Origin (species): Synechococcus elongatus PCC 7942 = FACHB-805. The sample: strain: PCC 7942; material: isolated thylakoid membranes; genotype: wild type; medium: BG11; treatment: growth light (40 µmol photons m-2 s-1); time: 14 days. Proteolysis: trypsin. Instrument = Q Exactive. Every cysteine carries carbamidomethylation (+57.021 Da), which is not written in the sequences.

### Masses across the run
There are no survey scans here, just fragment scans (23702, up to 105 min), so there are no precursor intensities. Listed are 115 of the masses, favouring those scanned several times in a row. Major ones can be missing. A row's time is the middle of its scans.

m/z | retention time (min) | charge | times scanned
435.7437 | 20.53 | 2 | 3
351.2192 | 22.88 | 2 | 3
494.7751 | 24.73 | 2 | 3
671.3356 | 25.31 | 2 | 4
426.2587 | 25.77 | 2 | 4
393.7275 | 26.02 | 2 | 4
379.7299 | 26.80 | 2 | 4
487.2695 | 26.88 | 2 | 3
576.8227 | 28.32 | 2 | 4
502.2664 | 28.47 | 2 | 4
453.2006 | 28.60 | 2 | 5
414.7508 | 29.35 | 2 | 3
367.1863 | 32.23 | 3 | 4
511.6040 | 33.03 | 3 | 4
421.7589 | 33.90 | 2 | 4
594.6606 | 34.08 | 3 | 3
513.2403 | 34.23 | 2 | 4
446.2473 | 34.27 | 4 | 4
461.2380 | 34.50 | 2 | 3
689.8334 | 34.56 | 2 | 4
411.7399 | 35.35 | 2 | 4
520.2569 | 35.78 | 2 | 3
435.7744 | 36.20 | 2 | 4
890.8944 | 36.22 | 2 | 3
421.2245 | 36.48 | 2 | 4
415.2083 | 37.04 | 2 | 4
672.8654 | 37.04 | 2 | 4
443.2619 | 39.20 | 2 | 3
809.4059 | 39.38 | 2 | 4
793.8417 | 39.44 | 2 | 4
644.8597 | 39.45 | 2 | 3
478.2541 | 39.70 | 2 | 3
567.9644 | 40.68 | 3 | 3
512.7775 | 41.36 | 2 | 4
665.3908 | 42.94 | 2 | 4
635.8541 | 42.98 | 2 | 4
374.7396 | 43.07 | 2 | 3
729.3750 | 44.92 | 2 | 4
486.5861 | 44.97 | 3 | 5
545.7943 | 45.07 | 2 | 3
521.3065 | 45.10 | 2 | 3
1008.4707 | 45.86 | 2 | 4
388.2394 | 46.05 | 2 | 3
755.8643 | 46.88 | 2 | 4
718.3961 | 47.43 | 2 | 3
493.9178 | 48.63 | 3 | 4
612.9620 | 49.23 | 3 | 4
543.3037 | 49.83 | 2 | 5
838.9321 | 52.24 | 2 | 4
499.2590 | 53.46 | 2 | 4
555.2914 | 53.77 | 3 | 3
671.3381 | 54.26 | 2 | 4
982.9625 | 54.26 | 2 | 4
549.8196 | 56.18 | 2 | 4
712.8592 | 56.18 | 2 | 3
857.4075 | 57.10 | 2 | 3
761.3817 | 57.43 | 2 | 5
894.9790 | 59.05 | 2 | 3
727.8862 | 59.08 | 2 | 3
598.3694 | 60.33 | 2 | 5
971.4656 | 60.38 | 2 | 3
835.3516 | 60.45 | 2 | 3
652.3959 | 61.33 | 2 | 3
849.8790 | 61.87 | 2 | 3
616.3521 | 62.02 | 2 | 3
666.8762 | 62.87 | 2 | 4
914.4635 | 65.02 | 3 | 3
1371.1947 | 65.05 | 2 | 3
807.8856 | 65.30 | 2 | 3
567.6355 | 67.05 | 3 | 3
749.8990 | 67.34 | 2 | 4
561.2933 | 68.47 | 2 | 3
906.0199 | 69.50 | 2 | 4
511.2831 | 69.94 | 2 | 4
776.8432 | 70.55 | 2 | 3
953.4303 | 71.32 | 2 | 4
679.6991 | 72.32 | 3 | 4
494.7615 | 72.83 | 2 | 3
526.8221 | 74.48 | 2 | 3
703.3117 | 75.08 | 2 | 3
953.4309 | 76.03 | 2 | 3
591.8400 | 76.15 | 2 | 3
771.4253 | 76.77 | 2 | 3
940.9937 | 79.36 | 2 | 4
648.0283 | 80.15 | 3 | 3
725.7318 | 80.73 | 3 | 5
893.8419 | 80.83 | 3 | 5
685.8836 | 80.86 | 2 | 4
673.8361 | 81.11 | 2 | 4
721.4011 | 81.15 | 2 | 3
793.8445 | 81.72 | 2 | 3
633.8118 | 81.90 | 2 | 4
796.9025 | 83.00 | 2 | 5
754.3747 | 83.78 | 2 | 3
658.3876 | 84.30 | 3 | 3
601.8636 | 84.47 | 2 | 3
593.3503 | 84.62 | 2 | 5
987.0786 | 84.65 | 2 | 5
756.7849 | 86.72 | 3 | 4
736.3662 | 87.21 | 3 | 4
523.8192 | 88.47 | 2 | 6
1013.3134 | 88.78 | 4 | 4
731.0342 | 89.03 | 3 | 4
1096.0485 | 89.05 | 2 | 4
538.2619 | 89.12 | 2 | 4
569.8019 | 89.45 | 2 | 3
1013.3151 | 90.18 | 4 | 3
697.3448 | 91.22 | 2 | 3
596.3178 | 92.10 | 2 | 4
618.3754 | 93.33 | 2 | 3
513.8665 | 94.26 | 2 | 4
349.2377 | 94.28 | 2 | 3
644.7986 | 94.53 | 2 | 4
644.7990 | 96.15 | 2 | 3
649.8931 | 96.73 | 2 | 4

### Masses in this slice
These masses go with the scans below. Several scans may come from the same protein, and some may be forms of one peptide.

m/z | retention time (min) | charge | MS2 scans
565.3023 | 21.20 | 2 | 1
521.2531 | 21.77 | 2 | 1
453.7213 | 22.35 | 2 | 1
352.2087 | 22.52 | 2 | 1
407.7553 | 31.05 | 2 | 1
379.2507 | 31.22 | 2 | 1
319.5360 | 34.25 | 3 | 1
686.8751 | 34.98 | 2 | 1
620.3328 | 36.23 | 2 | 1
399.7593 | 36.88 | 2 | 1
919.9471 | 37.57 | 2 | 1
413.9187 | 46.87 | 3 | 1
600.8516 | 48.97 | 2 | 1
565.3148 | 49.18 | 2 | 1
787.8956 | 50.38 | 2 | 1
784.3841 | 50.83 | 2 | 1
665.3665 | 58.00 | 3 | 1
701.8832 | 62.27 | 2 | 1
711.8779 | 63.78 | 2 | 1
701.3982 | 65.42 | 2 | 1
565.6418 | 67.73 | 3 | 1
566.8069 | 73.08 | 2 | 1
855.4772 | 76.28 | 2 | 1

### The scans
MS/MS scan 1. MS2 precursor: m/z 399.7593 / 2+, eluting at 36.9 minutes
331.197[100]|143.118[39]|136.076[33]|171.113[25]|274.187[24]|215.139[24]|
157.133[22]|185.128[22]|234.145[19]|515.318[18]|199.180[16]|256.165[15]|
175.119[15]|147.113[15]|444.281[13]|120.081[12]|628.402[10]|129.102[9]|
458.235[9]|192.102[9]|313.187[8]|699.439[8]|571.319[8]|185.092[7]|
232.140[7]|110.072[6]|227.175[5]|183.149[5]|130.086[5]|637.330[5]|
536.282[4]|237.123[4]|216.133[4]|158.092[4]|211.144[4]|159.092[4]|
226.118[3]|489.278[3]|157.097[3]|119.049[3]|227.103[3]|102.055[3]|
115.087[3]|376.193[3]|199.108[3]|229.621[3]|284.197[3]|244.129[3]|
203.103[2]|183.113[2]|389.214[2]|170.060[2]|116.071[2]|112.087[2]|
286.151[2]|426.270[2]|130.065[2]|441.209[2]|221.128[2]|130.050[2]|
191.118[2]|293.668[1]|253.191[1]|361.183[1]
Assigned peaks: 147.113 (y1 +K) | 234.145 (y2 +S) | 331.197 (y3 +P) | 444.281 (y4 +L) | 515.318 (y5 +A) | 628.402 (y6 +I) | 699.439 (y7 +A) | 171.113 (b2 +VA) | 284.197 (b3 +I) | 129.102 (y1-H2O) | 130.086 (y1-NH3) | 216.133 (y2-H2O) | 313.187 (y3-H2O) | 426.270 (y4-H2O) | 143.118 (a2) | 157.097 (int PS-CO) | 157.133 (int AI-CO) | 183.149 (int LP-CO) | 185.092 (int PS) | 185.128 (int AI) | 211.144 (int LP) | 256.165 (int AIA)
Candidate: VAIALPSK
Reliability: very strong
Protein: Transcriptional regulator, XRE family (Synpcc7942_1056, Q31PD3)

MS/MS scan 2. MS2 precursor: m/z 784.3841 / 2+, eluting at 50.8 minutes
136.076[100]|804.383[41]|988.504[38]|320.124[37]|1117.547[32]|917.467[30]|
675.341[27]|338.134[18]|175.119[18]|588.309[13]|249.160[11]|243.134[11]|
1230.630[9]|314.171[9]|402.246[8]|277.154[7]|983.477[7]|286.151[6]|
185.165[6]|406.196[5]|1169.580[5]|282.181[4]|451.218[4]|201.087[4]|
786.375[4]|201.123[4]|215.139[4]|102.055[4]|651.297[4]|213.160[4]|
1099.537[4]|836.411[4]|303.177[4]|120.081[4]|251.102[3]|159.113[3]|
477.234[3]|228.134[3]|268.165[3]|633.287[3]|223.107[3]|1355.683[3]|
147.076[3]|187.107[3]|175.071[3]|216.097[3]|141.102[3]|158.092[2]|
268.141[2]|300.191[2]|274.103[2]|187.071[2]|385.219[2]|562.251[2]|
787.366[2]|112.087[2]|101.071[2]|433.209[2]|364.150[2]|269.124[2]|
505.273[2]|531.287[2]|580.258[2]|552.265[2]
Assigned peaks: 175.119 (y1 +R) | 303.177 (y2 +Q) | 402.246 (y3 +V) | 531.287 (y4 +E) | 588.309 (y5 +G) | 675.341 (y6 +S) | 804.383 (y7 +E) | 917.467 (y8 +I) | 988.504 (y9 +A) | 1117.547 (y10 +E) | 1230.630 (y11 +L) | 175.071 (b2 +SS) | 338.134 (b3 +Y) | 451.218 (b4 +L) | 580.258 (b5 +E) | 651.297 (b6 +A) | 158.092 (y1-NH3) | 286.151 (y2-NH3) | 385.219 (y3-NH3) | 786.375 (y7-H2O) | 1099.537 (y10-H2O) | 320.124 (b3-H2O) | 433.209 (b4-H2O) | 562.251 (b5-H2O) | 633.287 (b6-H2O) | 147.076 (a2) | 552.265 (a5) | 187.071 (int GE) | 201.087 (int EA) | 215.139 (int LE-CO) | 223.107 (int SY-CO) | 228.134 (int VQ) | 243.134 (int LE) | 249.160 (int YL-CO) | 251.102 (int SY) | 274.103 (int ESG) | 277.154 (int YL) | 314.171 (int LEA) | 406.196 (int YLE) | 477.234 (int YLEA) | 101.071 (imm. Q) | 102.055 (imm. E) | 112.087 (imm. R-NH3) | 136.076 (imm. Y)
Candidate: SSYLEAIESGEVQR
Reliability: very strong
Protein: Transcriptional regulator, XRE family (Synpcc7942_1056, Q31PD3)

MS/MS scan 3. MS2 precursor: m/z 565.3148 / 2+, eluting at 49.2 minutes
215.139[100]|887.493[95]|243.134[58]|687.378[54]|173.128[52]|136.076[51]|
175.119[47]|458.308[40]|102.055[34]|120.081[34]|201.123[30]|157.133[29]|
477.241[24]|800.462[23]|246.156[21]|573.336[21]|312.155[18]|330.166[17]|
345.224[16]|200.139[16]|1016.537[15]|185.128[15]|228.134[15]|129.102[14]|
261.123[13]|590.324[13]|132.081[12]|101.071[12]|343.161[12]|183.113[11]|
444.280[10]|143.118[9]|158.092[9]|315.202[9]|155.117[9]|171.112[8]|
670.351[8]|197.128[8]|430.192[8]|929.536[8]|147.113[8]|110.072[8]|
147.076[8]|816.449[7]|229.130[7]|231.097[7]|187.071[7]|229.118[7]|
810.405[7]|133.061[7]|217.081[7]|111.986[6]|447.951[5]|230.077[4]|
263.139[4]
Assigned peaks: 175.119 (y1 +R) | 246.156 (y2 +A) | 345.224 (y3 +V) | 458.308 (y4 +L) | 573.336 (y5 +D) | 687.378 (y6 +N) | 800.462 (y7 +L) | 887.493 (y8 +S) | 1016.537 (y9 +E) | 243.134 (b2 +LE) | 330.166 (b3 +S) | 158.092 (y1-NH3) | 229.130 (y2-NH3) | 670.351 (y6-NH3) | 312.155 (b3-H2O) | 215.139 (a2) | 143.118 (int VA-CO) | 171.112 (int VA) | 173.128 (int SL-CO) | 183.113 (int SL-H2O) | 200.139 (int LN-CO) | 201.123 (int SL) | 217.081 (int ES) | 228.134 (int LN) | 229.118 (int DL) | 230.077 (int ND) | 343.161 (int LND) | 430.192 (int SLND) | 102.055 (imm. E)
Candidate: LESLNDLVAR
Reliability: very strong
Protein: Potassium-transporting ATPase D chain (Synpcc7942_1729, Q31MG0)

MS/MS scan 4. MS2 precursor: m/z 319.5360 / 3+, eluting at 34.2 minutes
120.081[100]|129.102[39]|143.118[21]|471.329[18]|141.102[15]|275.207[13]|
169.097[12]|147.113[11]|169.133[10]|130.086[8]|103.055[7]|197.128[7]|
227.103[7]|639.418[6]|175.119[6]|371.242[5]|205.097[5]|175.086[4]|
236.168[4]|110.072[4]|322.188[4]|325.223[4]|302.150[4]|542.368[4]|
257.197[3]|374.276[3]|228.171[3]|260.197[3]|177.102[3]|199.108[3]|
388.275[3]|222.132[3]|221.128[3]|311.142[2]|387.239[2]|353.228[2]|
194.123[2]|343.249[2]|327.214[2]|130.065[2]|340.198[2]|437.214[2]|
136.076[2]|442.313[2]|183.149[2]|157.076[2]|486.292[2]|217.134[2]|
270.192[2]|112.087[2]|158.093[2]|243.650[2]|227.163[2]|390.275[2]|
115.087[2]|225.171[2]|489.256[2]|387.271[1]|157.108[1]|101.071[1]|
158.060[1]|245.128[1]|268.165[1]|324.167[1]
Assigned peaks: 147.113 (y1 +K) | 275.207 (y2 +K) | 374.276 (y3 +V) | 471.329 (y4 +P) | 236.168 (y4 2+) | 542.368 (y5 +A) | 639.418 (y6 +P) | 205.097 (b2 +FG) | 129.102 (y1-H2O) | 130.086 (y1-NH3) | 257.197 (y2-H2O) | 177.102 (a2) | 141.102 (int PA-CO) | 169.097 (int PA) | 169.133 (int PV-CO) | 197.128 (int PV) | 228.171 (int VK) | 268.165 (int GIP) | 325.223 (int PVK) | 120.081 (imm. F)
Candidate: FGIPAPVKK
Reliability: very strong
Protein: Argininosuccinate synthase (argG, Q31SC8)

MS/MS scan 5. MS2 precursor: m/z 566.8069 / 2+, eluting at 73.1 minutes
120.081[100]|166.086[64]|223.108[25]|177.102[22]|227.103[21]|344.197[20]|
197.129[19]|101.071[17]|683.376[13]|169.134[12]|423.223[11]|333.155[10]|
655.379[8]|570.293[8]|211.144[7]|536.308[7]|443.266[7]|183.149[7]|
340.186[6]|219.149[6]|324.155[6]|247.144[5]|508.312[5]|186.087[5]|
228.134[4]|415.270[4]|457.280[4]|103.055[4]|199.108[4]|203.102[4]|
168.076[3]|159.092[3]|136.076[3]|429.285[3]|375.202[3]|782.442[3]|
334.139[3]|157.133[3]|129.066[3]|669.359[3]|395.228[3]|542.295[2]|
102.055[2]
Assigned peaks: 166.086 (y1 +F) | 223.108 (y2 +G) | 211.144 (b2 +LP) | 340.186 (b3 +E) | 536.308 (b5 +PV) | 683.376 (b6 +F) | 782.442 (b7 +V) | 333.155 (y3-H2O) | 334.139 (y3-NH3) | 183.149 (a2) | 508.312 (a5) | 655.379 (a6) | 169.134 (int PV-CO) | 186.087 (int QG) | 197.129 (int PV) | 199.108 (int PE-CO) | 219.149 (int VF-CO) | 227.103 (int PE) | 228.134 (int VQ) | 247.144 (int VF) | 324.155 (int PEP) | 344.197 (int PVF) | 375.202 (int FVQ) | 423.223 (int PEPV) | 443.266 (int PVFV) | 570.293 (int PEPVF) | 669.359 (int PEPVFV) | 101.071 (imm. Q) | 102.055 (imm. E) | 120.081 (imm. F)
Candidate: LPEPVFVQGF
Reliability: very strong
Protein: Transcriptional regulator, XRE family (Synpcc7942_1056, Q31PD3)

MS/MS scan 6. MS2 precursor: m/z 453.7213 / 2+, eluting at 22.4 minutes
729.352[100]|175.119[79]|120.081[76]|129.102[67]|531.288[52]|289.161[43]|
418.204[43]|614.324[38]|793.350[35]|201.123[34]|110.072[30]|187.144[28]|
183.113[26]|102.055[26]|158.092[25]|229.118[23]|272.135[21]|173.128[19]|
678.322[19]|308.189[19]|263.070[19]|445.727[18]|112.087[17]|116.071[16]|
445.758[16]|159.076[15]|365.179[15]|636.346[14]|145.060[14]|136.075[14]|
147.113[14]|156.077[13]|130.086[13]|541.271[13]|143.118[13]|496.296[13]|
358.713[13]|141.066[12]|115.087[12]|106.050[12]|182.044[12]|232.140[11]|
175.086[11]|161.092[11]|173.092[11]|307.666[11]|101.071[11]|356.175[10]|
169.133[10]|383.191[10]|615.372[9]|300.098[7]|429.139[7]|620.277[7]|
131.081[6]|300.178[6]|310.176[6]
Assigned peaks: 175.119 (y1 +R) | 289.161 (y2 +N) | 418.204 (y3 +E) | 531.288 (y4 +I) | 678.322 (y5 +M(ox)) | 793.350 (y6 +D) | 229.118 (b2 +ID) | 158.092 (y1-NH3) | 272.135 (y2-NH3) | 614.324 (y5-CH4SO) | 729.352 (y6-CH4SO) | 201.123 (a2) | 102.055 (imm. E) | 112.087 (imm. R-NH3)
Candidate: IDM(ox)IENR
Reliability: very strong
Protein: Argininosuccinate synthase (argG, Q31SC8)

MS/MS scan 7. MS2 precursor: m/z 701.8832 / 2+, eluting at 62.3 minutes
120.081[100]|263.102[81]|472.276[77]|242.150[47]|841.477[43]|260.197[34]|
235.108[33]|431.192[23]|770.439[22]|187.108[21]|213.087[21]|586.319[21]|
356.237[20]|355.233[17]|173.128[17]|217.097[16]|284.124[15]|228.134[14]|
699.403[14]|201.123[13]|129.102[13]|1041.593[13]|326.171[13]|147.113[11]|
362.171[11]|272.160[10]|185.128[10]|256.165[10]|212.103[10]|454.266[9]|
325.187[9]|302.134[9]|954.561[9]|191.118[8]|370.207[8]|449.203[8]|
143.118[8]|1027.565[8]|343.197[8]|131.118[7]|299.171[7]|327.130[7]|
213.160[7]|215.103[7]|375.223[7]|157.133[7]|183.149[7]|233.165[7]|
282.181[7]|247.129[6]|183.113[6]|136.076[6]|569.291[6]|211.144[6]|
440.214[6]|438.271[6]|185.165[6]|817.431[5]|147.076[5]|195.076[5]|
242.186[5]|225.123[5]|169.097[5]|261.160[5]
Assigned peaks: 147.113 (y1 +K) | 260.197 (y2 +L) | 375.223 (y3 +D) | 472.276 (y4 +P) | 586.319 (y5 +N) | 699.403 (y6 +L) | 770.439 (y7 +A) | 841.477 (y8 +A) | 954.561 (y9 +I) | 1041.593 (y10 +S) | 263.102 (b2 +FD) | 362.171 (b3 +V) | 449.203 (b4 +S) | 129.102 (y1-H2O) | 242.186 (y2-H2O) | 454.266 (y4-H2O) | 569.291 (y5-NH3) | 431.192 (b4-H2O) | 235.108 (a2) | 157.133 (int IA-CO) | 169.097 (int VS-H2O) | 173.128 (int SI-CO) | 183.113 (int SI-H2O) | 185.128 (int IA) | 187.108 (int VS) | 201.123 (int SI) | 212.103 (int NP) | 213.087 (int PD) | 215.103 (int DV) | 228.134 (int LN) | 256.165 (int IAA) | 272.160 (int SIA) | 284.124 (int DVS-H2O) | 299.171 (int ALN) | 302.134 (int DVS) | 325.187 (int LNP) | 326.171 (int PDL) | 327.130 (int NPD) | 343.197 (int SIAA) | 370.207 (int AALN) | 440.214 (int LNPD) | 120.081 (imm. F)
Candidate: FDVSIAALNPDLK
Reliability: very strong
Protein: Argininosuccinate synthase (argG, Q31SC8)

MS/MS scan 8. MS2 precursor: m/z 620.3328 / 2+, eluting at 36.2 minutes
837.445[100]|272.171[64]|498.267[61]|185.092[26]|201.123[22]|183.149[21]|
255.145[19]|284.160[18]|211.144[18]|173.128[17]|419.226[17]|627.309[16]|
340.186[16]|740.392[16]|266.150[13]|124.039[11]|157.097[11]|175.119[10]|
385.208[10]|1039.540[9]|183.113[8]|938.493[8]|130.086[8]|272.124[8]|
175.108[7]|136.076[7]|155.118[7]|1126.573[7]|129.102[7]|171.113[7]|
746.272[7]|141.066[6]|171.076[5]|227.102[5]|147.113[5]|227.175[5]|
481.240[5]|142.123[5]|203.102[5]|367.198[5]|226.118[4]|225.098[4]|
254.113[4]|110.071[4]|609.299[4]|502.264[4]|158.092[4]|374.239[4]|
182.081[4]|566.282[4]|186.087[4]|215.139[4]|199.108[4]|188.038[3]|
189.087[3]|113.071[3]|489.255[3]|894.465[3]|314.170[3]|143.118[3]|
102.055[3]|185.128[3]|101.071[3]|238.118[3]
Assigned peaks: 175.119 (y1 +R) | 272.171 (y2 +P) | 498.267 (y4 +PE) | 627.309 (y5 +E) | 740.392 (y6 +L) | 837.445 (y7 +P) | 419.226 (y7 2+) | 938.493 (y8 +T) | 1039.540 (y9 +T) | 1126.573 (y10 +S) | 201.123 (b2 +LS) | 158.092 (y1-NH3) | 255.145 (y2-NH3) | 481.240 (y4-NH3) | 609.299 (y5-H2O) | 183.113 (b2-H2O) | 284.160 (b3-H2O) | 385.208 (b4-H2O) | 173.128 (a2) | 171.076 (int ST-H2O) | 171.113 (int TP-CO) | 175.108 (int TT-CO) | 183.149 (int PL-CO) | 185.092 (int TT-H2O) | 189.087 (int ST) | 199.108 (int TP) | 203.102 (int TT) | 211.144 (int PL) | 227.102 (int EP) | 340.186 (int PLE) | 566.282 (int PLEPE) | 102.055 (imm. E)
Candidate: LSTTPLEPEPR
Reliability: very strong
Protein: Transcriptional regulator, XRE family (Synpcc7942_1056, Q31PD3)

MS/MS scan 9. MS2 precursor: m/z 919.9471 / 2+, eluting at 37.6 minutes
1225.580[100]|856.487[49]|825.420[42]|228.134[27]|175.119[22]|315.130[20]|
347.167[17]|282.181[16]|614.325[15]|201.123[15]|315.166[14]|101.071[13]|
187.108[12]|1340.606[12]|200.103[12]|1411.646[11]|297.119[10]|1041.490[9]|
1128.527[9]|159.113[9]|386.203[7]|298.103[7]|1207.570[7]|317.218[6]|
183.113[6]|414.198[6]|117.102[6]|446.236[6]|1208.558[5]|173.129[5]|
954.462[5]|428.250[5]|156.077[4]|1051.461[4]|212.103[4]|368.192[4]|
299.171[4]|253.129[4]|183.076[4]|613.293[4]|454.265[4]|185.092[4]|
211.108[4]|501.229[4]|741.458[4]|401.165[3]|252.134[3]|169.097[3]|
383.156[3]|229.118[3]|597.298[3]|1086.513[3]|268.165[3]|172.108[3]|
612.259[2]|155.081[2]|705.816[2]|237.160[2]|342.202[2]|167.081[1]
Assigned peaks: 175.119 (y1 +R) | 347.167 (y3 +GD) | 446.236 (y4 +V) | 825.420 (y8) | 954.462 (y9 +E) | 1041.490 (y10 +S) | 1128.527 (y11 +S) | 613.293 (y12 2+ +P) | 1340.606 (y13 +D) | 1411.646 (y14 +A) | 201.123 (b2 +IS) | 428.250 (b4 +VQ) | 1225.580 (b12) | 183.113 (b2-H2O) | 282.181 (b3-H2O) | 173.129 (a2) | 159.113 (int SV-CO) | 167.081 (int PS-H2O) | 169.097 (int PA) | 172.108 (int QA-CO) | 185.092 (int PS) | 187.108 (int SV) | 200.103 (int QA) | 212.103 (int PN) | 228.134 (int VQ) | 268.165 (int PAV) | 299.171 (int VQA) | 315.130 (int QAD) | 315.166 (int SVQ) | 386.203 (int SVQA) | 401.165 (int PSSE) | 414.198 (int VQAD) | 612.259 (int PSSEPN) | 101.071 (imm. Q)
Candidate: ISVQADPSSEPNPAVGDR
Reliability: very strong
Protein: Transcriptional regulator, XRE family (Synpcc7942_1056, Q31PD3)

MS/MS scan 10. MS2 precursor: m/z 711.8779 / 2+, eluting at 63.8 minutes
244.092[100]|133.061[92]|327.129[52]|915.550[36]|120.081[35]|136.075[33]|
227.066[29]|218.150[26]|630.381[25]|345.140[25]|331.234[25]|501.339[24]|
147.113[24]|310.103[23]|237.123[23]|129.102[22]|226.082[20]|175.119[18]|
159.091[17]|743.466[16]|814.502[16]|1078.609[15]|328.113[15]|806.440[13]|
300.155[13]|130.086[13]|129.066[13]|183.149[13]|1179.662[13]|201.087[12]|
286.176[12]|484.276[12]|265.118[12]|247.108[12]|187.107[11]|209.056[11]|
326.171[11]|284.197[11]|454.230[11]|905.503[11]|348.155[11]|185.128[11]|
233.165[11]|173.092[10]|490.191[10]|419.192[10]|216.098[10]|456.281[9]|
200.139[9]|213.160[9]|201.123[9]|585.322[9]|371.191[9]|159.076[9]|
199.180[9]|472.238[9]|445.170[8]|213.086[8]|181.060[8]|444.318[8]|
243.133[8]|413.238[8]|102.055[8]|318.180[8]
Assigned peaks: 147.113 (y1 +K) | 218.150 (y2 +A) | 331.234 (y3 +L) | 444.318 (y4 +L) | 501.339 (y5 +G) | 630.381 (y6 +E) | 743.466 (y7 +I) | 814.502 (y8 +A) | 915.550 (y9 +T) | 1078.609 (y10 +Y) | 1179.662 (y11 +T) | 244.092 (b2 +DQ) | 345.140 (b3 +T) | 129.102 (y1-H2O) | 130.086 (y1-NH3) | 200.139 (y2-H2O) | 201.123 (y2-NH3) | 226.082 (b2-H2O) | 227.066 (b2-NH3) | 327.129 (b3-H2O) | 328.113 (b3-NH3) | 490.191 (b4-H2O) | 216.098 (a2) | 173.092 (int TA) | 185.128 (int AI) | 237.123 (int TY-CO) | 243.133 (int IE) | 247.108 (int TY-H2O) | 265.118 (int TY) | 284.197 (int GLL) | 286.176 (int TAI) | 300.155 (int IEG) | 371.191 (int AIEG) | 413.238 (int IEGL) | 102.055 (imm. E) | 136.075 (imm. Y)
Candidate: DQTYTAIEGLLAK
Reliability: very strong
Protein: Carboxyl-terminal-processing protease (Synpcc7942_2330, Q31KQ9)

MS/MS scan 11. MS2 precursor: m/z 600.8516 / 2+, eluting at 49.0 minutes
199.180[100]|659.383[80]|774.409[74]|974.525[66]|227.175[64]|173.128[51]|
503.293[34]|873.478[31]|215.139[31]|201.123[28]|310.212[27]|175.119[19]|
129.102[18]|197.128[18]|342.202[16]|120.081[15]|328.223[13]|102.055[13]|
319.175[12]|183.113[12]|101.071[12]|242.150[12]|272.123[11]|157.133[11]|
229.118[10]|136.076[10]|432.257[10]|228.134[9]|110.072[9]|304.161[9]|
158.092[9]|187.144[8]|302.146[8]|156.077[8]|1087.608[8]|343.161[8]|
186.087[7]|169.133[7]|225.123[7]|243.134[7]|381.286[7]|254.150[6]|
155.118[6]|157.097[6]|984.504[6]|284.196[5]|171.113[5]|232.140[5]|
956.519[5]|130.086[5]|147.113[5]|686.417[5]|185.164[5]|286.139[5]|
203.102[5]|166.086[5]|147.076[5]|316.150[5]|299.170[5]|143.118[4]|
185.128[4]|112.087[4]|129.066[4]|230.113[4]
Assigned peaks: 175.119 (y1 +R) | 232.140 (y2 +G) | 319.175 (y3 +S) | 432.257 (y4 +I) | 503.293 (y5 +A) | 659.383 (y7 +GV) | 774.409 (y8 +D) | 873.478 (y9 +V) | 974.525 (y10 +T) | 1087.608 (y11 +L) | 227.175 (b2 +IL) | 328.223 (b3 +T) | 158.092 (y1-NH3) | 302.146 (y3-NH3) | 956.519 (y10-H2O) | 310.212 (b3-H2O) | 199.180 (a2) | 129.102 (int GV-CO) | 143.118 (int VA-CO) | 157.097 (int GV) | 157.133 (int AI-CO) | 171.113 (int VA) | 173.128 (int TV-CO) | 183.113 (int TV-H2O) | 185.128 (int AI) | 187.144 (int LT-CO) | 197.128 (int LT-H2O) | 201.123 (int TV) | 215.139 (int LT) | 228.134 (int GVA) | 272.123 (int VDG) | 284.196 (int VAI) | 316.150 (int TVD) | 343.161 (int DGVA) | 112.087 (imm. R-NH3)
Candidate: ILTVDGVAISGR
Reliability: very strong
Protein: Carboxyl-terminal-processing protease (Synpcc7942_2330, Q31KQ9)

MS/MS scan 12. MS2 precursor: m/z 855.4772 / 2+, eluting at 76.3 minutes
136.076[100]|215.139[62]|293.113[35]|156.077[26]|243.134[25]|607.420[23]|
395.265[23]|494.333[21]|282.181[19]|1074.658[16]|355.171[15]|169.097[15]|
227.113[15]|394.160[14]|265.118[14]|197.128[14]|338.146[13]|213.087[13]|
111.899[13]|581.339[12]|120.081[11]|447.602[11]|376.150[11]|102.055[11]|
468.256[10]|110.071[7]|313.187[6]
Assigned peaks: 156.077 (y1 +H) | 227.113 (y2 +A) | 355.171 (y3 +Q) | 468.256 (y4 +I) | 581.339 (y5 +L) | 1074.658 (y10) | 243.134 (b2 +EI) | 338.146 (y3-NH3) | 102.055 (a1) | 215.139 (a2) | 169.097 (int PA) | 265.118 (int YE-CO) | 282.181 (int PAL) | 293.113 (int YE) | 313.187 (int IQA) | 376.150 (int YET-H2O) | 394.160 (int YET) | 395.265 (int PALL) | 494.333 (int PALLV) | 607.420 (int PALLVL) | 110.071 (imm. H) | 136.076 (imm. Y)
Candidate: EIYETPALLVLIQAH
Reliability: very strong
Protein: Argininosuccinate synthase (argG, Q31SC8)

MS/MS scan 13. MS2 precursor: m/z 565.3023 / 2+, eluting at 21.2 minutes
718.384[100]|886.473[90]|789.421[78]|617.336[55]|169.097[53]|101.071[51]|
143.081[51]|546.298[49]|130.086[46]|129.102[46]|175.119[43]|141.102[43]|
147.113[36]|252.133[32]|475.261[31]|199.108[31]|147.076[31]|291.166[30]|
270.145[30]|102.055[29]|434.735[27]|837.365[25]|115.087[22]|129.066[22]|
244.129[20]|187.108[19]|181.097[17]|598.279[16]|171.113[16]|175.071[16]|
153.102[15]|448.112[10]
Assigned peaks: 175.119 (y1 +R) | 475.261 (y4 +ATQ) | 546.298 (y5 +A) | 617.336 (y6 +A) | 718.384 (y7 +T) | 789.421 (y8 +A) | 886.473 (y9 +P) | 143.081 (b2 +AA) | 244.129 (b3 +T) | 434.735 (y9-H2O 2+) | 115.087 (a2) | 141.102 (int PA-CO) | 169.097 (int PA) | 171.113 (int TP-CO) | 181.097 (int TP-H2O) | 199.108 (int TP) | 252.133 (int ATP-H2O) | 270.145 (int ATP) | 101.071 (imm. Q)
Candidate: AATPATAAATQR
Reliability: very strong
Protein: Transcriptional regulator, XRE family (Synpcc7942_1056, Q31PD3)

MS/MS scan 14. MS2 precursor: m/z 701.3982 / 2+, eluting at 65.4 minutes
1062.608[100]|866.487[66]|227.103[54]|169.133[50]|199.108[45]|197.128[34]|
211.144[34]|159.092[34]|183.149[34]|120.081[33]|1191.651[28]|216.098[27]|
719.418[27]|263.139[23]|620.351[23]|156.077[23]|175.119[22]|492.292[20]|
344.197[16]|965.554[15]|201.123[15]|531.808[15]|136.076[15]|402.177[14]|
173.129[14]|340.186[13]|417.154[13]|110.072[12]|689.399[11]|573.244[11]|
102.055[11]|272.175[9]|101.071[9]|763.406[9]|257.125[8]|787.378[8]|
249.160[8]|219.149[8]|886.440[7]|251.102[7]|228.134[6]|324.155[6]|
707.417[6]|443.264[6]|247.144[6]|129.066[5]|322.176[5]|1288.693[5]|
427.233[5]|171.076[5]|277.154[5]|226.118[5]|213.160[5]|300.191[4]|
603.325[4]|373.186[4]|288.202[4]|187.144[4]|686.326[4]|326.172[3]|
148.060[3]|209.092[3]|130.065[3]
Compared with scan 5, this peptide measures about 269.18 Da heavier. Recurring here: scan 5's b2 and b3. Moved by the same mass: scan 5's y2 to 492.292 (y4 here).
Assigned peaks: 175.119 (y1 +R) | 288.202 (y2 +I) | 492.292 (y4 +GF) | 620.351 (y5 +Q) | 719.418 (y6 +V) | 866.487 (y7 +F) | 965.554 (y8 +V) | 1062.608 (y9 +P) | 531.808 (y9 2+) | 1191.651 (y10 +E) | 1288.693 (y11 +P) | 211.144 (b2 +LP) | 340.186 (b3 +E) | 603.325 (y5-NH3) | 322.176 (b3-H2O) | 183.149 (a2) | 169.133 (int PV-CO) | 197.128 (int PV) | 199.108 (int PE-CO) | 209.092 (int PE-H2O) | 219.149 (int VF-CO) | 227.103 (int PE) | 228.134 (int VQ) | 247.144 (int VF) | 324.155 (int PEP) | 326.172 (int EPV) | 344.197 (int PVF) | 443.264 (int PVFV) | 101.071 (imm. Q) | 102.055 (imm. E) | 120.081 (imm. F)
Candidate: LPEPVFVQGFIR
Reliability: very strong
Protein: Transcriptional regulator, XRE family (Synpcc7942_1056, Q31PD3)

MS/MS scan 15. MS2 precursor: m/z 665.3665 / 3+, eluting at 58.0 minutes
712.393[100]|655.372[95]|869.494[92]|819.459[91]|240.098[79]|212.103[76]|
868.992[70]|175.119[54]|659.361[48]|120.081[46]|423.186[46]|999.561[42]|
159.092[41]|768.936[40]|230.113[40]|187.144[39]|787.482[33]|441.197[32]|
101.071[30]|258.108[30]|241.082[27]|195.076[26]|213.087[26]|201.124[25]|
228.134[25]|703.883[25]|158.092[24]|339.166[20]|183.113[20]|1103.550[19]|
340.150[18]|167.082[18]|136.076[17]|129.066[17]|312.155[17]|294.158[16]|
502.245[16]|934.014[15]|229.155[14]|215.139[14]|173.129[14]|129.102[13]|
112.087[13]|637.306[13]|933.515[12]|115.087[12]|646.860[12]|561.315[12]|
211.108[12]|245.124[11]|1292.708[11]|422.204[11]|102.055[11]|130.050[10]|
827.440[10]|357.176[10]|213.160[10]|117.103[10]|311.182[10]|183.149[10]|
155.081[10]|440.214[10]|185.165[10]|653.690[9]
Assigned peaks: 175.119 (y1 +R) | 561.315 (y4 +WLS) | 787.482 (y6 +LI) | 999.561 (y8 +PD) | 655.372 (y11 2+ +PGR) | 712.393 (y12 2+ +N) | 768.936 (y13 2+ +I) | 819.459 (y14 2+ +T) | 868.992 (y15 2+ +V) | 933.515 (y16 2+ +E) | 258.108 (b2 +QE) | 357.176 (b3 +V) | 158.092 (y1-NH3) | 245.124 (y2-NH3) | 1292.708 (y11-NH3) | 646.860 (y11-NH3 2+) | 703.883 (y12-NH3 2+) | 240.098 (b2-H2O) | 241.082 (b2-NH3) | 339.166 (b3-H2O) | 340.150 (b3-NH3) | 440.214 (b4-H2O) | 441.197 (b4-NH3) | 101.071 (a1) | 230.113 (a2) | 659.361 (prec-H2O 3+) | 155.081 (int PG) | 173.129 (int VT-CO) | 183.113 (int VT-H2O) | 187.144 (int TI-CO) | 201.124 (int VT) | 212.103 (int NP) | 213.087 (int PD) | 215.139 (int TI) | 228.134 (int IN) | 311.182 (int PGR) | 102.055 (imm. E) | 112.087 (imm. R-NH3) | 159.092 (imm. W) | 869.494 (y15 2+ isotope) | 934.014 (y16 2+ isotope)
Candidate: QEVTINPGRPDLIWLSR
Reliability: very strong
Protein: Transcriptional regulator, XRE family (Synpcc7942_1056, Q31PD3)

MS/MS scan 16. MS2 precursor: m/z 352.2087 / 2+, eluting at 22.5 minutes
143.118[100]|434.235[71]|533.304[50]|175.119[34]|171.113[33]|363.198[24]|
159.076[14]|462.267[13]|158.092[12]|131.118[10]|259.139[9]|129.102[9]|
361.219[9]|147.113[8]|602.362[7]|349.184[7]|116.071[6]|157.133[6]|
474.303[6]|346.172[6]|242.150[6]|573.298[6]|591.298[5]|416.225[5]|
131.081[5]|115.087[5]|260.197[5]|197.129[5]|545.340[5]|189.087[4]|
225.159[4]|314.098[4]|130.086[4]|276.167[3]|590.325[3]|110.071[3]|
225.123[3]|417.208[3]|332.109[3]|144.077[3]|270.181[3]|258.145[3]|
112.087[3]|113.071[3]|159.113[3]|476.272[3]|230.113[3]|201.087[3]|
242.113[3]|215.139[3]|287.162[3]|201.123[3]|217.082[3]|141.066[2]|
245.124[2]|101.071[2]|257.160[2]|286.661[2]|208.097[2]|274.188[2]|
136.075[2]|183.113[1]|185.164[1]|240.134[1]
Assigned peaks: 175.119 (y1 +R) | 274.188 (y2 +V) | 361.219 (y3 +S) | 474.303 (y4 +I) | 545.340 (y5 +A) | 602.362 (y6 +G) | 159.076 (b2 +TG) | 230.113 (b3 +A) | 158.092 (y1-NH3) | 257.160 (y2-NH3) | 141.066 (b2-H2O) | 131.081 (a2) | 112.087 (imm. R-NH3)
Candidate: TGAISVR
Reliability: very strong
Protein: Potassium-transporting ATPase D chain (Synpcc7942_1729, Q31MG0)

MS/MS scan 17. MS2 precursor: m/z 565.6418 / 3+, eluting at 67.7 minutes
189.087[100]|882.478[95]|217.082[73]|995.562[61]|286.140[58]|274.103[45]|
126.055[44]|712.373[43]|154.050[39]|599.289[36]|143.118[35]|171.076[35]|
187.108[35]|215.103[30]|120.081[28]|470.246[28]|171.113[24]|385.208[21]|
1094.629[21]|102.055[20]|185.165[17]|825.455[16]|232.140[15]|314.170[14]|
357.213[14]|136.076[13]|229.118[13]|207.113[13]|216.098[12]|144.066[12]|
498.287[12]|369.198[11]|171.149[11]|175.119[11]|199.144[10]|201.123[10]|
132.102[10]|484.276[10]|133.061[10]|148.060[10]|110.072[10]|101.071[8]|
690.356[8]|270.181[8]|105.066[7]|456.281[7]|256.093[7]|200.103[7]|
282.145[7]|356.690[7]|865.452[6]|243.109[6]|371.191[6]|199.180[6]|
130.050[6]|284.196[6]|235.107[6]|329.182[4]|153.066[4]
Assigned peaks: 175.119 (y1 +R) | 232.140 (y2 +G) | 369.198 (y3 +H) | 470.246 (y4 +T) | 599.289 (y5 +E) | 712.373 (y6 +L) | 356.690 (y6 2+) | 825.455 (y7 +L) | 882.478 (y8 +G) | 995.562 (y9 +I) | 498.287 (y9 2+) | 1094.629 (y10 +V) | 217.082 (b2 +SE) | 274.103 (b3 +G) | 865.452 (y8-NH3) | 256.093 (b3-H2O) | 189.087 (a2) | 143.118 (int GL-CO) | 171.113 (int GL) | 171.149 (int VV-CO) | 187.108 (int DV-CO) | 199.144 (int VV) | 201.123 (int LD-CO) | 215.103 (int DV) | 229.118 (int LD) | 270.181 (int VIG) | 284.196 (int IGL) | 286.140 (int GLD) | 314.170 (int DVV) | 385.208 (int GLDV) | 102.055 (imm. E) | 110.072 (imm. H)
Candidate: SEGLDVVIGLLETHGR
Reliability: very strong
Protein: Potassium-transporting ATPase D chain (Synpcc7942_1729, Q31MG0)

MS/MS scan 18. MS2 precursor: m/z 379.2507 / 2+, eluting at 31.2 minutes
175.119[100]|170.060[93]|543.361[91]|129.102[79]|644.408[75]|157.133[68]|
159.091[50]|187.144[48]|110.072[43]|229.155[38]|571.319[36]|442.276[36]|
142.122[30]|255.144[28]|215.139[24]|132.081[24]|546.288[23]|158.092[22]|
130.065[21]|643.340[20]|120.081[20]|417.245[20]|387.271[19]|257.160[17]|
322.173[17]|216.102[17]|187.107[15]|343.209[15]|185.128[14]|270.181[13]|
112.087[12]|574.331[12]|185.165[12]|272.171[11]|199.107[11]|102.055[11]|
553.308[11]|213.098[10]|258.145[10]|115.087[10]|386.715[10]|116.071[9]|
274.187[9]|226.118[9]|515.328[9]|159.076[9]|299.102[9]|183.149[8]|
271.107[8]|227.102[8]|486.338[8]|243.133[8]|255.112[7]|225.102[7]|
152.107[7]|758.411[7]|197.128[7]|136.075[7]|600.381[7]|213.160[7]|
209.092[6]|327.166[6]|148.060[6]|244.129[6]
Assigned peaks: 175.119 (y1 +R) | 274.187 (y2 +V) | 387.271 (y3 +I) | 486.338 (y4 +V) | 543.361 (y5 +G) | 644.408 (y6 +T) | 215.139 (b2 +IT) | 158.092 (y1-NH3) | 257.160 (y2-NH3) | 197.128 (b2-H2O) | 187.144 (a2) | 258.145 (int TGV) | 270.181 (int GVI) | 112.087 (imm. R-NH3)
Candidate: ITGVIVR
Reliability: very strong
Protein: Potassium-transporting ATPase D chain (Synpcc7942_1729, Q31MG0)

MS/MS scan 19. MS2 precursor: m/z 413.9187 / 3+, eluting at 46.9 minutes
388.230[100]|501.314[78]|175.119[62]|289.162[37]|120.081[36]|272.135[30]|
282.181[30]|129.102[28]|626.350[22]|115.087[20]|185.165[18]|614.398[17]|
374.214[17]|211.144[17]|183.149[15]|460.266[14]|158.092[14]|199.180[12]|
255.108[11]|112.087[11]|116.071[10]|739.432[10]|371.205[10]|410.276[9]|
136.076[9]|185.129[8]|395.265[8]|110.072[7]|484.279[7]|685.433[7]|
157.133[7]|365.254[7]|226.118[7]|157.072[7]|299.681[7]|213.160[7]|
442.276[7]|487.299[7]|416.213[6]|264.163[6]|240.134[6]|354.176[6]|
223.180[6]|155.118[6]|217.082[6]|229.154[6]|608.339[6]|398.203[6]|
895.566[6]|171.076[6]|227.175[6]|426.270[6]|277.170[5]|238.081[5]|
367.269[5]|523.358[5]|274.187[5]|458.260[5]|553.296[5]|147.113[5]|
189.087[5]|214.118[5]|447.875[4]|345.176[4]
Assigned peaks: 175.119 (y1 +R) | 289.162 (y2 +N) | 388.230 (y3 +V) | 501.314 (y4 +L) | 614.398 (y5 +L) | 685.433 (y6 +A) | 895.566 (y8 +PL) | 217.082 (b2 +TD) | 345.176 (b3 +K) | 626.350 (b6 +PLA) | 739.432 (b7 +L) | 158.092 (y1-NH3) | 272.135 (y2-NH3) | 371.205 (y3-NH3) | 608.339 (b6-H2O) | 189.087 (a2) | 157.133 (int LA-CO) | 183.149 (int PL-CO) | 185.129 (int LA) | 185.165 (int LV-CO) | 199.180 (int LL-CO) | 211.144 (int PL) | 213.160 (int LV) | 214.118 (int VN) | 227.175 (int LL) | 282.181 (int PLA) | 395.265 (int PLAL) | 410.276 (int KPLA) | 112.087 (imm. R-NH3)
Candidate: TDKPLALLVNR
Reliability: very strong
Protein: Carboxyl-terminal-processing protease (Synpcc7942_2330, Q31KQ9)

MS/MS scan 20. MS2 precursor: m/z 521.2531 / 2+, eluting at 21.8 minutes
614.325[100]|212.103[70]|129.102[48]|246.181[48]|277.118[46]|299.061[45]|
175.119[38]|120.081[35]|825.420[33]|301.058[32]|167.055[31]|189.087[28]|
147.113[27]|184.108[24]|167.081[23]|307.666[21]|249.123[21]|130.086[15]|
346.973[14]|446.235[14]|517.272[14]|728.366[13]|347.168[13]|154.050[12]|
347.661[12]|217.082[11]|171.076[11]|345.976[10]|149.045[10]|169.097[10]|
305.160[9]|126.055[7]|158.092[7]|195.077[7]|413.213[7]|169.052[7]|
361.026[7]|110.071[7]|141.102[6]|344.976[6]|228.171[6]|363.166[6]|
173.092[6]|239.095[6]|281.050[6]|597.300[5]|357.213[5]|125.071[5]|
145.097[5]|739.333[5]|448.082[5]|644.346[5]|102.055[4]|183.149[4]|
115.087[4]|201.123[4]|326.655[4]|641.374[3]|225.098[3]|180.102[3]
Compared with scan 9, this peptide measures about 797.39 Da lighter. The peaks in common include scan 9's y1, y3, y4 and y8.
Assigned peaks: 175.119 (y1 +R) | 347.168 (y3 +GD) | 446.235 (y4 +V) | 517.272 (y5 +A) | 614.325 (y6 +P) | 307.666 (y6 2+) | 728.366 (y7 +N) | 825.420 (y8 +P) | 413.213 (y8 2+) | 217.082 (b2 +SE) | 158.092 (y1-NH3) | 597.300 (y6-NH3) | 189.087 (a2) | 102.055 (imm. E)
Candidate: SEPNPAVGDR
Reliability: very strong
Protein: Transcriptional regulator, XRE family (Synpcc7942_1056, Q31PD3)

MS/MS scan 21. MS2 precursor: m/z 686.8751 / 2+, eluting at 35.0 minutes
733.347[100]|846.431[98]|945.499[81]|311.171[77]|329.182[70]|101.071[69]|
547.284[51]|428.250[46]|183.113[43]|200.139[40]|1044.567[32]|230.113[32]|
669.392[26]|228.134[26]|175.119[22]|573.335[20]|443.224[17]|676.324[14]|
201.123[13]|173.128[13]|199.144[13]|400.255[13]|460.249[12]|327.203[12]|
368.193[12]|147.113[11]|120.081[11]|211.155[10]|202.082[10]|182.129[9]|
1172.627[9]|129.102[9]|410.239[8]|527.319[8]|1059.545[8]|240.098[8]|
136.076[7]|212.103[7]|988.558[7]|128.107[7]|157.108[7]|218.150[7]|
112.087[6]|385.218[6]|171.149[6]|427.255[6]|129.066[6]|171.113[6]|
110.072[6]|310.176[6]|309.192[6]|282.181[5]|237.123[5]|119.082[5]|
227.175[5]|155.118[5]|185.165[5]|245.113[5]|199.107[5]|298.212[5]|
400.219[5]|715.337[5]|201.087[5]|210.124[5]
Assigned peaks: 175.119 (y1 +R) | 460.249 (y4 +PTS) | 547.284 (y5 +S) | 676.324 (y6 +E) | 733.347 (y7 +G) | 846.431 (y8 +I) | 945.499 (y9 +V) | 1044.567 (y10 +V) | 1172.627 (y11 +Q) | 201.123 (b2 +VT) | 329.182 (b3 +Q) | 428.250 (b4 +V) | 527.319 (b5 +V) | 157.108 (y1-H2O) | 443.224 (y4-NH3) | 715.337 (y7-H2O) | 183.113 (b2-H2O) | 311.171 (b3-H2O) | 410.239 (b4-H2O) | 173.128 (a2) | 400.255 (a4) | 171.113 (int IG) | 171.149 (int VV-CO) | 199.107 (int PT) | 199.144 (int VV) | 200.139 (int QV-CO) | 212.103 (int TQ-H2O) | 228.134 (int QV) | 230.113 (int TQ) | 327.203 (int QVV) | 101.071 (imm. Q) | 112.087 (imm. R-NH3)
Candidate: VTQVVIGESPTSR
Reliability: very strong
Protein: Potassium-transporting ATPase D chain (Synpcc7942_1729, Q31MG0)

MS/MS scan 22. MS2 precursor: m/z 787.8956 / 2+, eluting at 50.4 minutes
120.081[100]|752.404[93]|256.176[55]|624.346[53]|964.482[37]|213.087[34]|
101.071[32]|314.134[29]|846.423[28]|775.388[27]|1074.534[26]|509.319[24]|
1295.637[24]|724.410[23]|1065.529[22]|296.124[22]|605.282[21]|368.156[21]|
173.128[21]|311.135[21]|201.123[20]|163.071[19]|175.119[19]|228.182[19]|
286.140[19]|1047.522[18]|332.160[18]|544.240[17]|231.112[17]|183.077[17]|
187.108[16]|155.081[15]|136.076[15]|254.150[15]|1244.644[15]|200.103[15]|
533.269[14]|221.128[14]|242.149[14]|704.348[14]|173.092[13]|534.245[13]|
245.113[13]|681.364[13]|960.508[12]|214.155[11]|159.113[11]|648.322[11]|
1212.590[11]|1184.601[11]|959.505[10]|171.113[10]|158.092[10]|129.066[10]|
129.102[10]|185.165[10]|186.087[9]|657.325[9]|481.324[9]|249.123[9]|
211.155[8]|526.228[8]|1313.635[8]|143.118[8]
Assigned peaks: 175.119 (y1 +R) | 534.245 (y4 +AQC) | 605.282 (y5 +A) | 704.348 (y6 +V) | 775.388 (y7 +A) | 846.423 (y8 +A) | 959.505 (y9 +L) | 1074.534 (y10 +D) | 1244.644 (y12 +GL) | 158.092 (y1-NH3) | 183.077 (b2-H2O) | 311.135 (b3-H2O) | 368.156 (b4-H2O) | 173.092 (a2) | 101.071 (imm. Q) | 960.508 (y9 isotope)
Candidate: EAQGLDLAAVAAQCR with an M+2 precursor
Reliability: very strong
Protein: Transcriptional regulator, XRE family (Synpcc7942_1056, Q31PD3)

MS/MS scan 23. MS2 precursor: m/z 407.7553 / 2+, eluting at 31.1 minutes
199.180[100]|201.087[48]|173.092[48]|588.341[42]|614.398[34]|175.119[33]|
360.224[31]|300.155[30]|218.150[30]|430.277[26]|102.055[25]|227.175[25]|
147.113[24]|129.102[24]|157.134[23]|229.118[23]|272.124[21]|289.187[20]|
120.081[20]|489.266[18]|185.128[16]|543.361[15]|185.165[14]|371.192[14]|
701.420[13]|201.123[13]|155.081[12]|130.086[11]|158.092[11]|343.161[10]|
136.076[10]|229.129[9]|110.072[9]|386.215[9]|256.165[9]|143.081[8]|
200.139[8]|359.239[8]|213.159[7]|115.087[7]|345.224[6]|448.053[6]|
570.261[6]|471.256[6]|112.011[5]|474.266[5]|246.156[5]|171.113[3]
Assigned peaks: 147.113 (y1 +K) | 218.150 (y2 +A) | 289.187 (y3 +A) | 360.224 (y4 +A) | 489.266 (y5 +E) | 588.341 (y6 +V) | 701.420 (y7 +L) | 227.175 (b2 +LL) | 129.102 (y1-H2O) | 130.086 (y1-NH3) | 200.139 (y2-H2O) | 201.123 (y2-NH3) | 471.256 (y5-H2O) | 199.180 (a2) | 272.124 (int EAA) | 300.155 (int VEA) | 343.161 (int EAAA) | 371.192 (int VEAA) | 102.055 (imm. E)
Candidate: LLVEAAAK
Reliability: very strong
Protein: Argininosuccinate synthase (argG, Q31SC8)

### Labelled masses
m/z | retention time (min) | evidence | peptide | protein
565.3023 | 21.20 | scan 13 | AATPATAAATQR | Transcriptional regulator, XRE family (Q31PD3)
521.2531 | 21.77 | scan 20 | SEPNPAVGDR | Transcriptional regulator, XRE family (Q31PD3)
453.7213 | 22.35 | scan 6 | IDM(ox)IENR | argG
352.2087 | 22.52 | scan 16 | TGAISVR | Potassium-transporting ATPase D chain (Q31MG0)
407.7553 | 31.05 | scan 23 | LLVEAAAK | argG
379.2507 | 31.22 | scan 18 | ITGVIVR | Potassium-transporting ATPase D chain (Q31MG0)
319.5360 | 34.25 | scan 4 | FGIPAPVKK | argG
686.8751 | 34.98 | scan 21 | VTQVVIGESPTSR | Potassium-transporting ATPase D chain (Q31MG0)
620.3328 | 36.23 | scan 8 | LSTTPLEPEPR | Transcriptional regulator, XRE family (Q31PD3)
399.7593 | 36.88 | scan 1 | VAIALPSK | Transcriptional regulator, XRE family (Q31PD3)
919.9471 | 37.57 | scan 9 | ISVQADPSSEPNPAVGDR | Transcriptional regulator, XRE family (Q31PD3)
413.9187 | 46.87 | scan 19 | TDKPLALLVNR | Carboxyl-terminal-processing protease (Q31KQ9)
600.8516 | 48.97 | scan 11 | ILTVDGVAISGR | Carboxyl-terminal-processing protease (Q31KQ9)
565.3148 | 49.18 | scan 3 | LESLNDLVAR | Potassium-transporting ATPase D chain (Q31MG0)
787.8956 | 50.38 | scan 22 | EAQGLDLAAVAAQCR with an M+2 precursor | Transcriptional regulator, XRE family (Q31PD3)
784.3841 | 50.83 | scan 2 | SSYLEAIESGEVQR | Transcriptional regulator, XRE family (Q31PD3)
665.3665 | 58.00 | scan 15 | QEVTINPGRPDLIWLSR | Transcriptional regulator, XRE family (Q31PD3)
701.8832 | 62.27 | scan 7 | FDVSIAALNPDLK | argG
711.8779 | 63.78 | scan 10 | DQTYTAIEGLLAK | Carboxyl-terminal-processing protease (Q31KQ9)
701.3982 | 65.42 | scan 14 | LPEPVFVQGFIR | Transcriptional regulator, XRE family (Q31PD3)
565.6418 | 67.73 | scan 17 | SEGLDVVIGLLETHGR | Potassium-transporting ATPase D chain (Q31MG0)
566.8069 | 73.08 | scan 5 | LPEPVFVQGF | Transcriptional regulator, XRE family (Q31PD3)
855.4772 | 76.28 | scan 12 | EIYETPALLVLIQAH | argG

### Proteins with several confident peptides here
- Scans 1, 2, 5, 8, 9, 13, 14, 15, 20 and 22: 10 peptides of Transcriptional regulator, XRE family (Synpcc7942_1056, Q31PD3). These scans cover residues 23-37, 40-65, 90-101, 104-111, 160-170, 208-224 and 243-260 of its 260 residues.
- Scans 3, 16, 17, 18 and 21: 5 peptides of Potassium-transporting ATPase D chain (Synpcc7942_1729, Q31MG0). These scans cover residues 37-52, 134-150, 226-232 and 318-330 of its 370 residues.
- Scans 4, 6, 7, 12 and 23: 5 peptides of Argininosuccinate synthase (argG, Q31SC8). These scans cover residues 103-110, 130-142, 164-172, 258-264 and 272-286 of its 400 residues.
- Scans 10, 11 and 19: 3 peptides of Carboxyl-terminal-processing protease (Synpcc7942_2330, Q31KQ9). These scans cover residues 72-84, 147-158 and 293-303 of its 407 residues.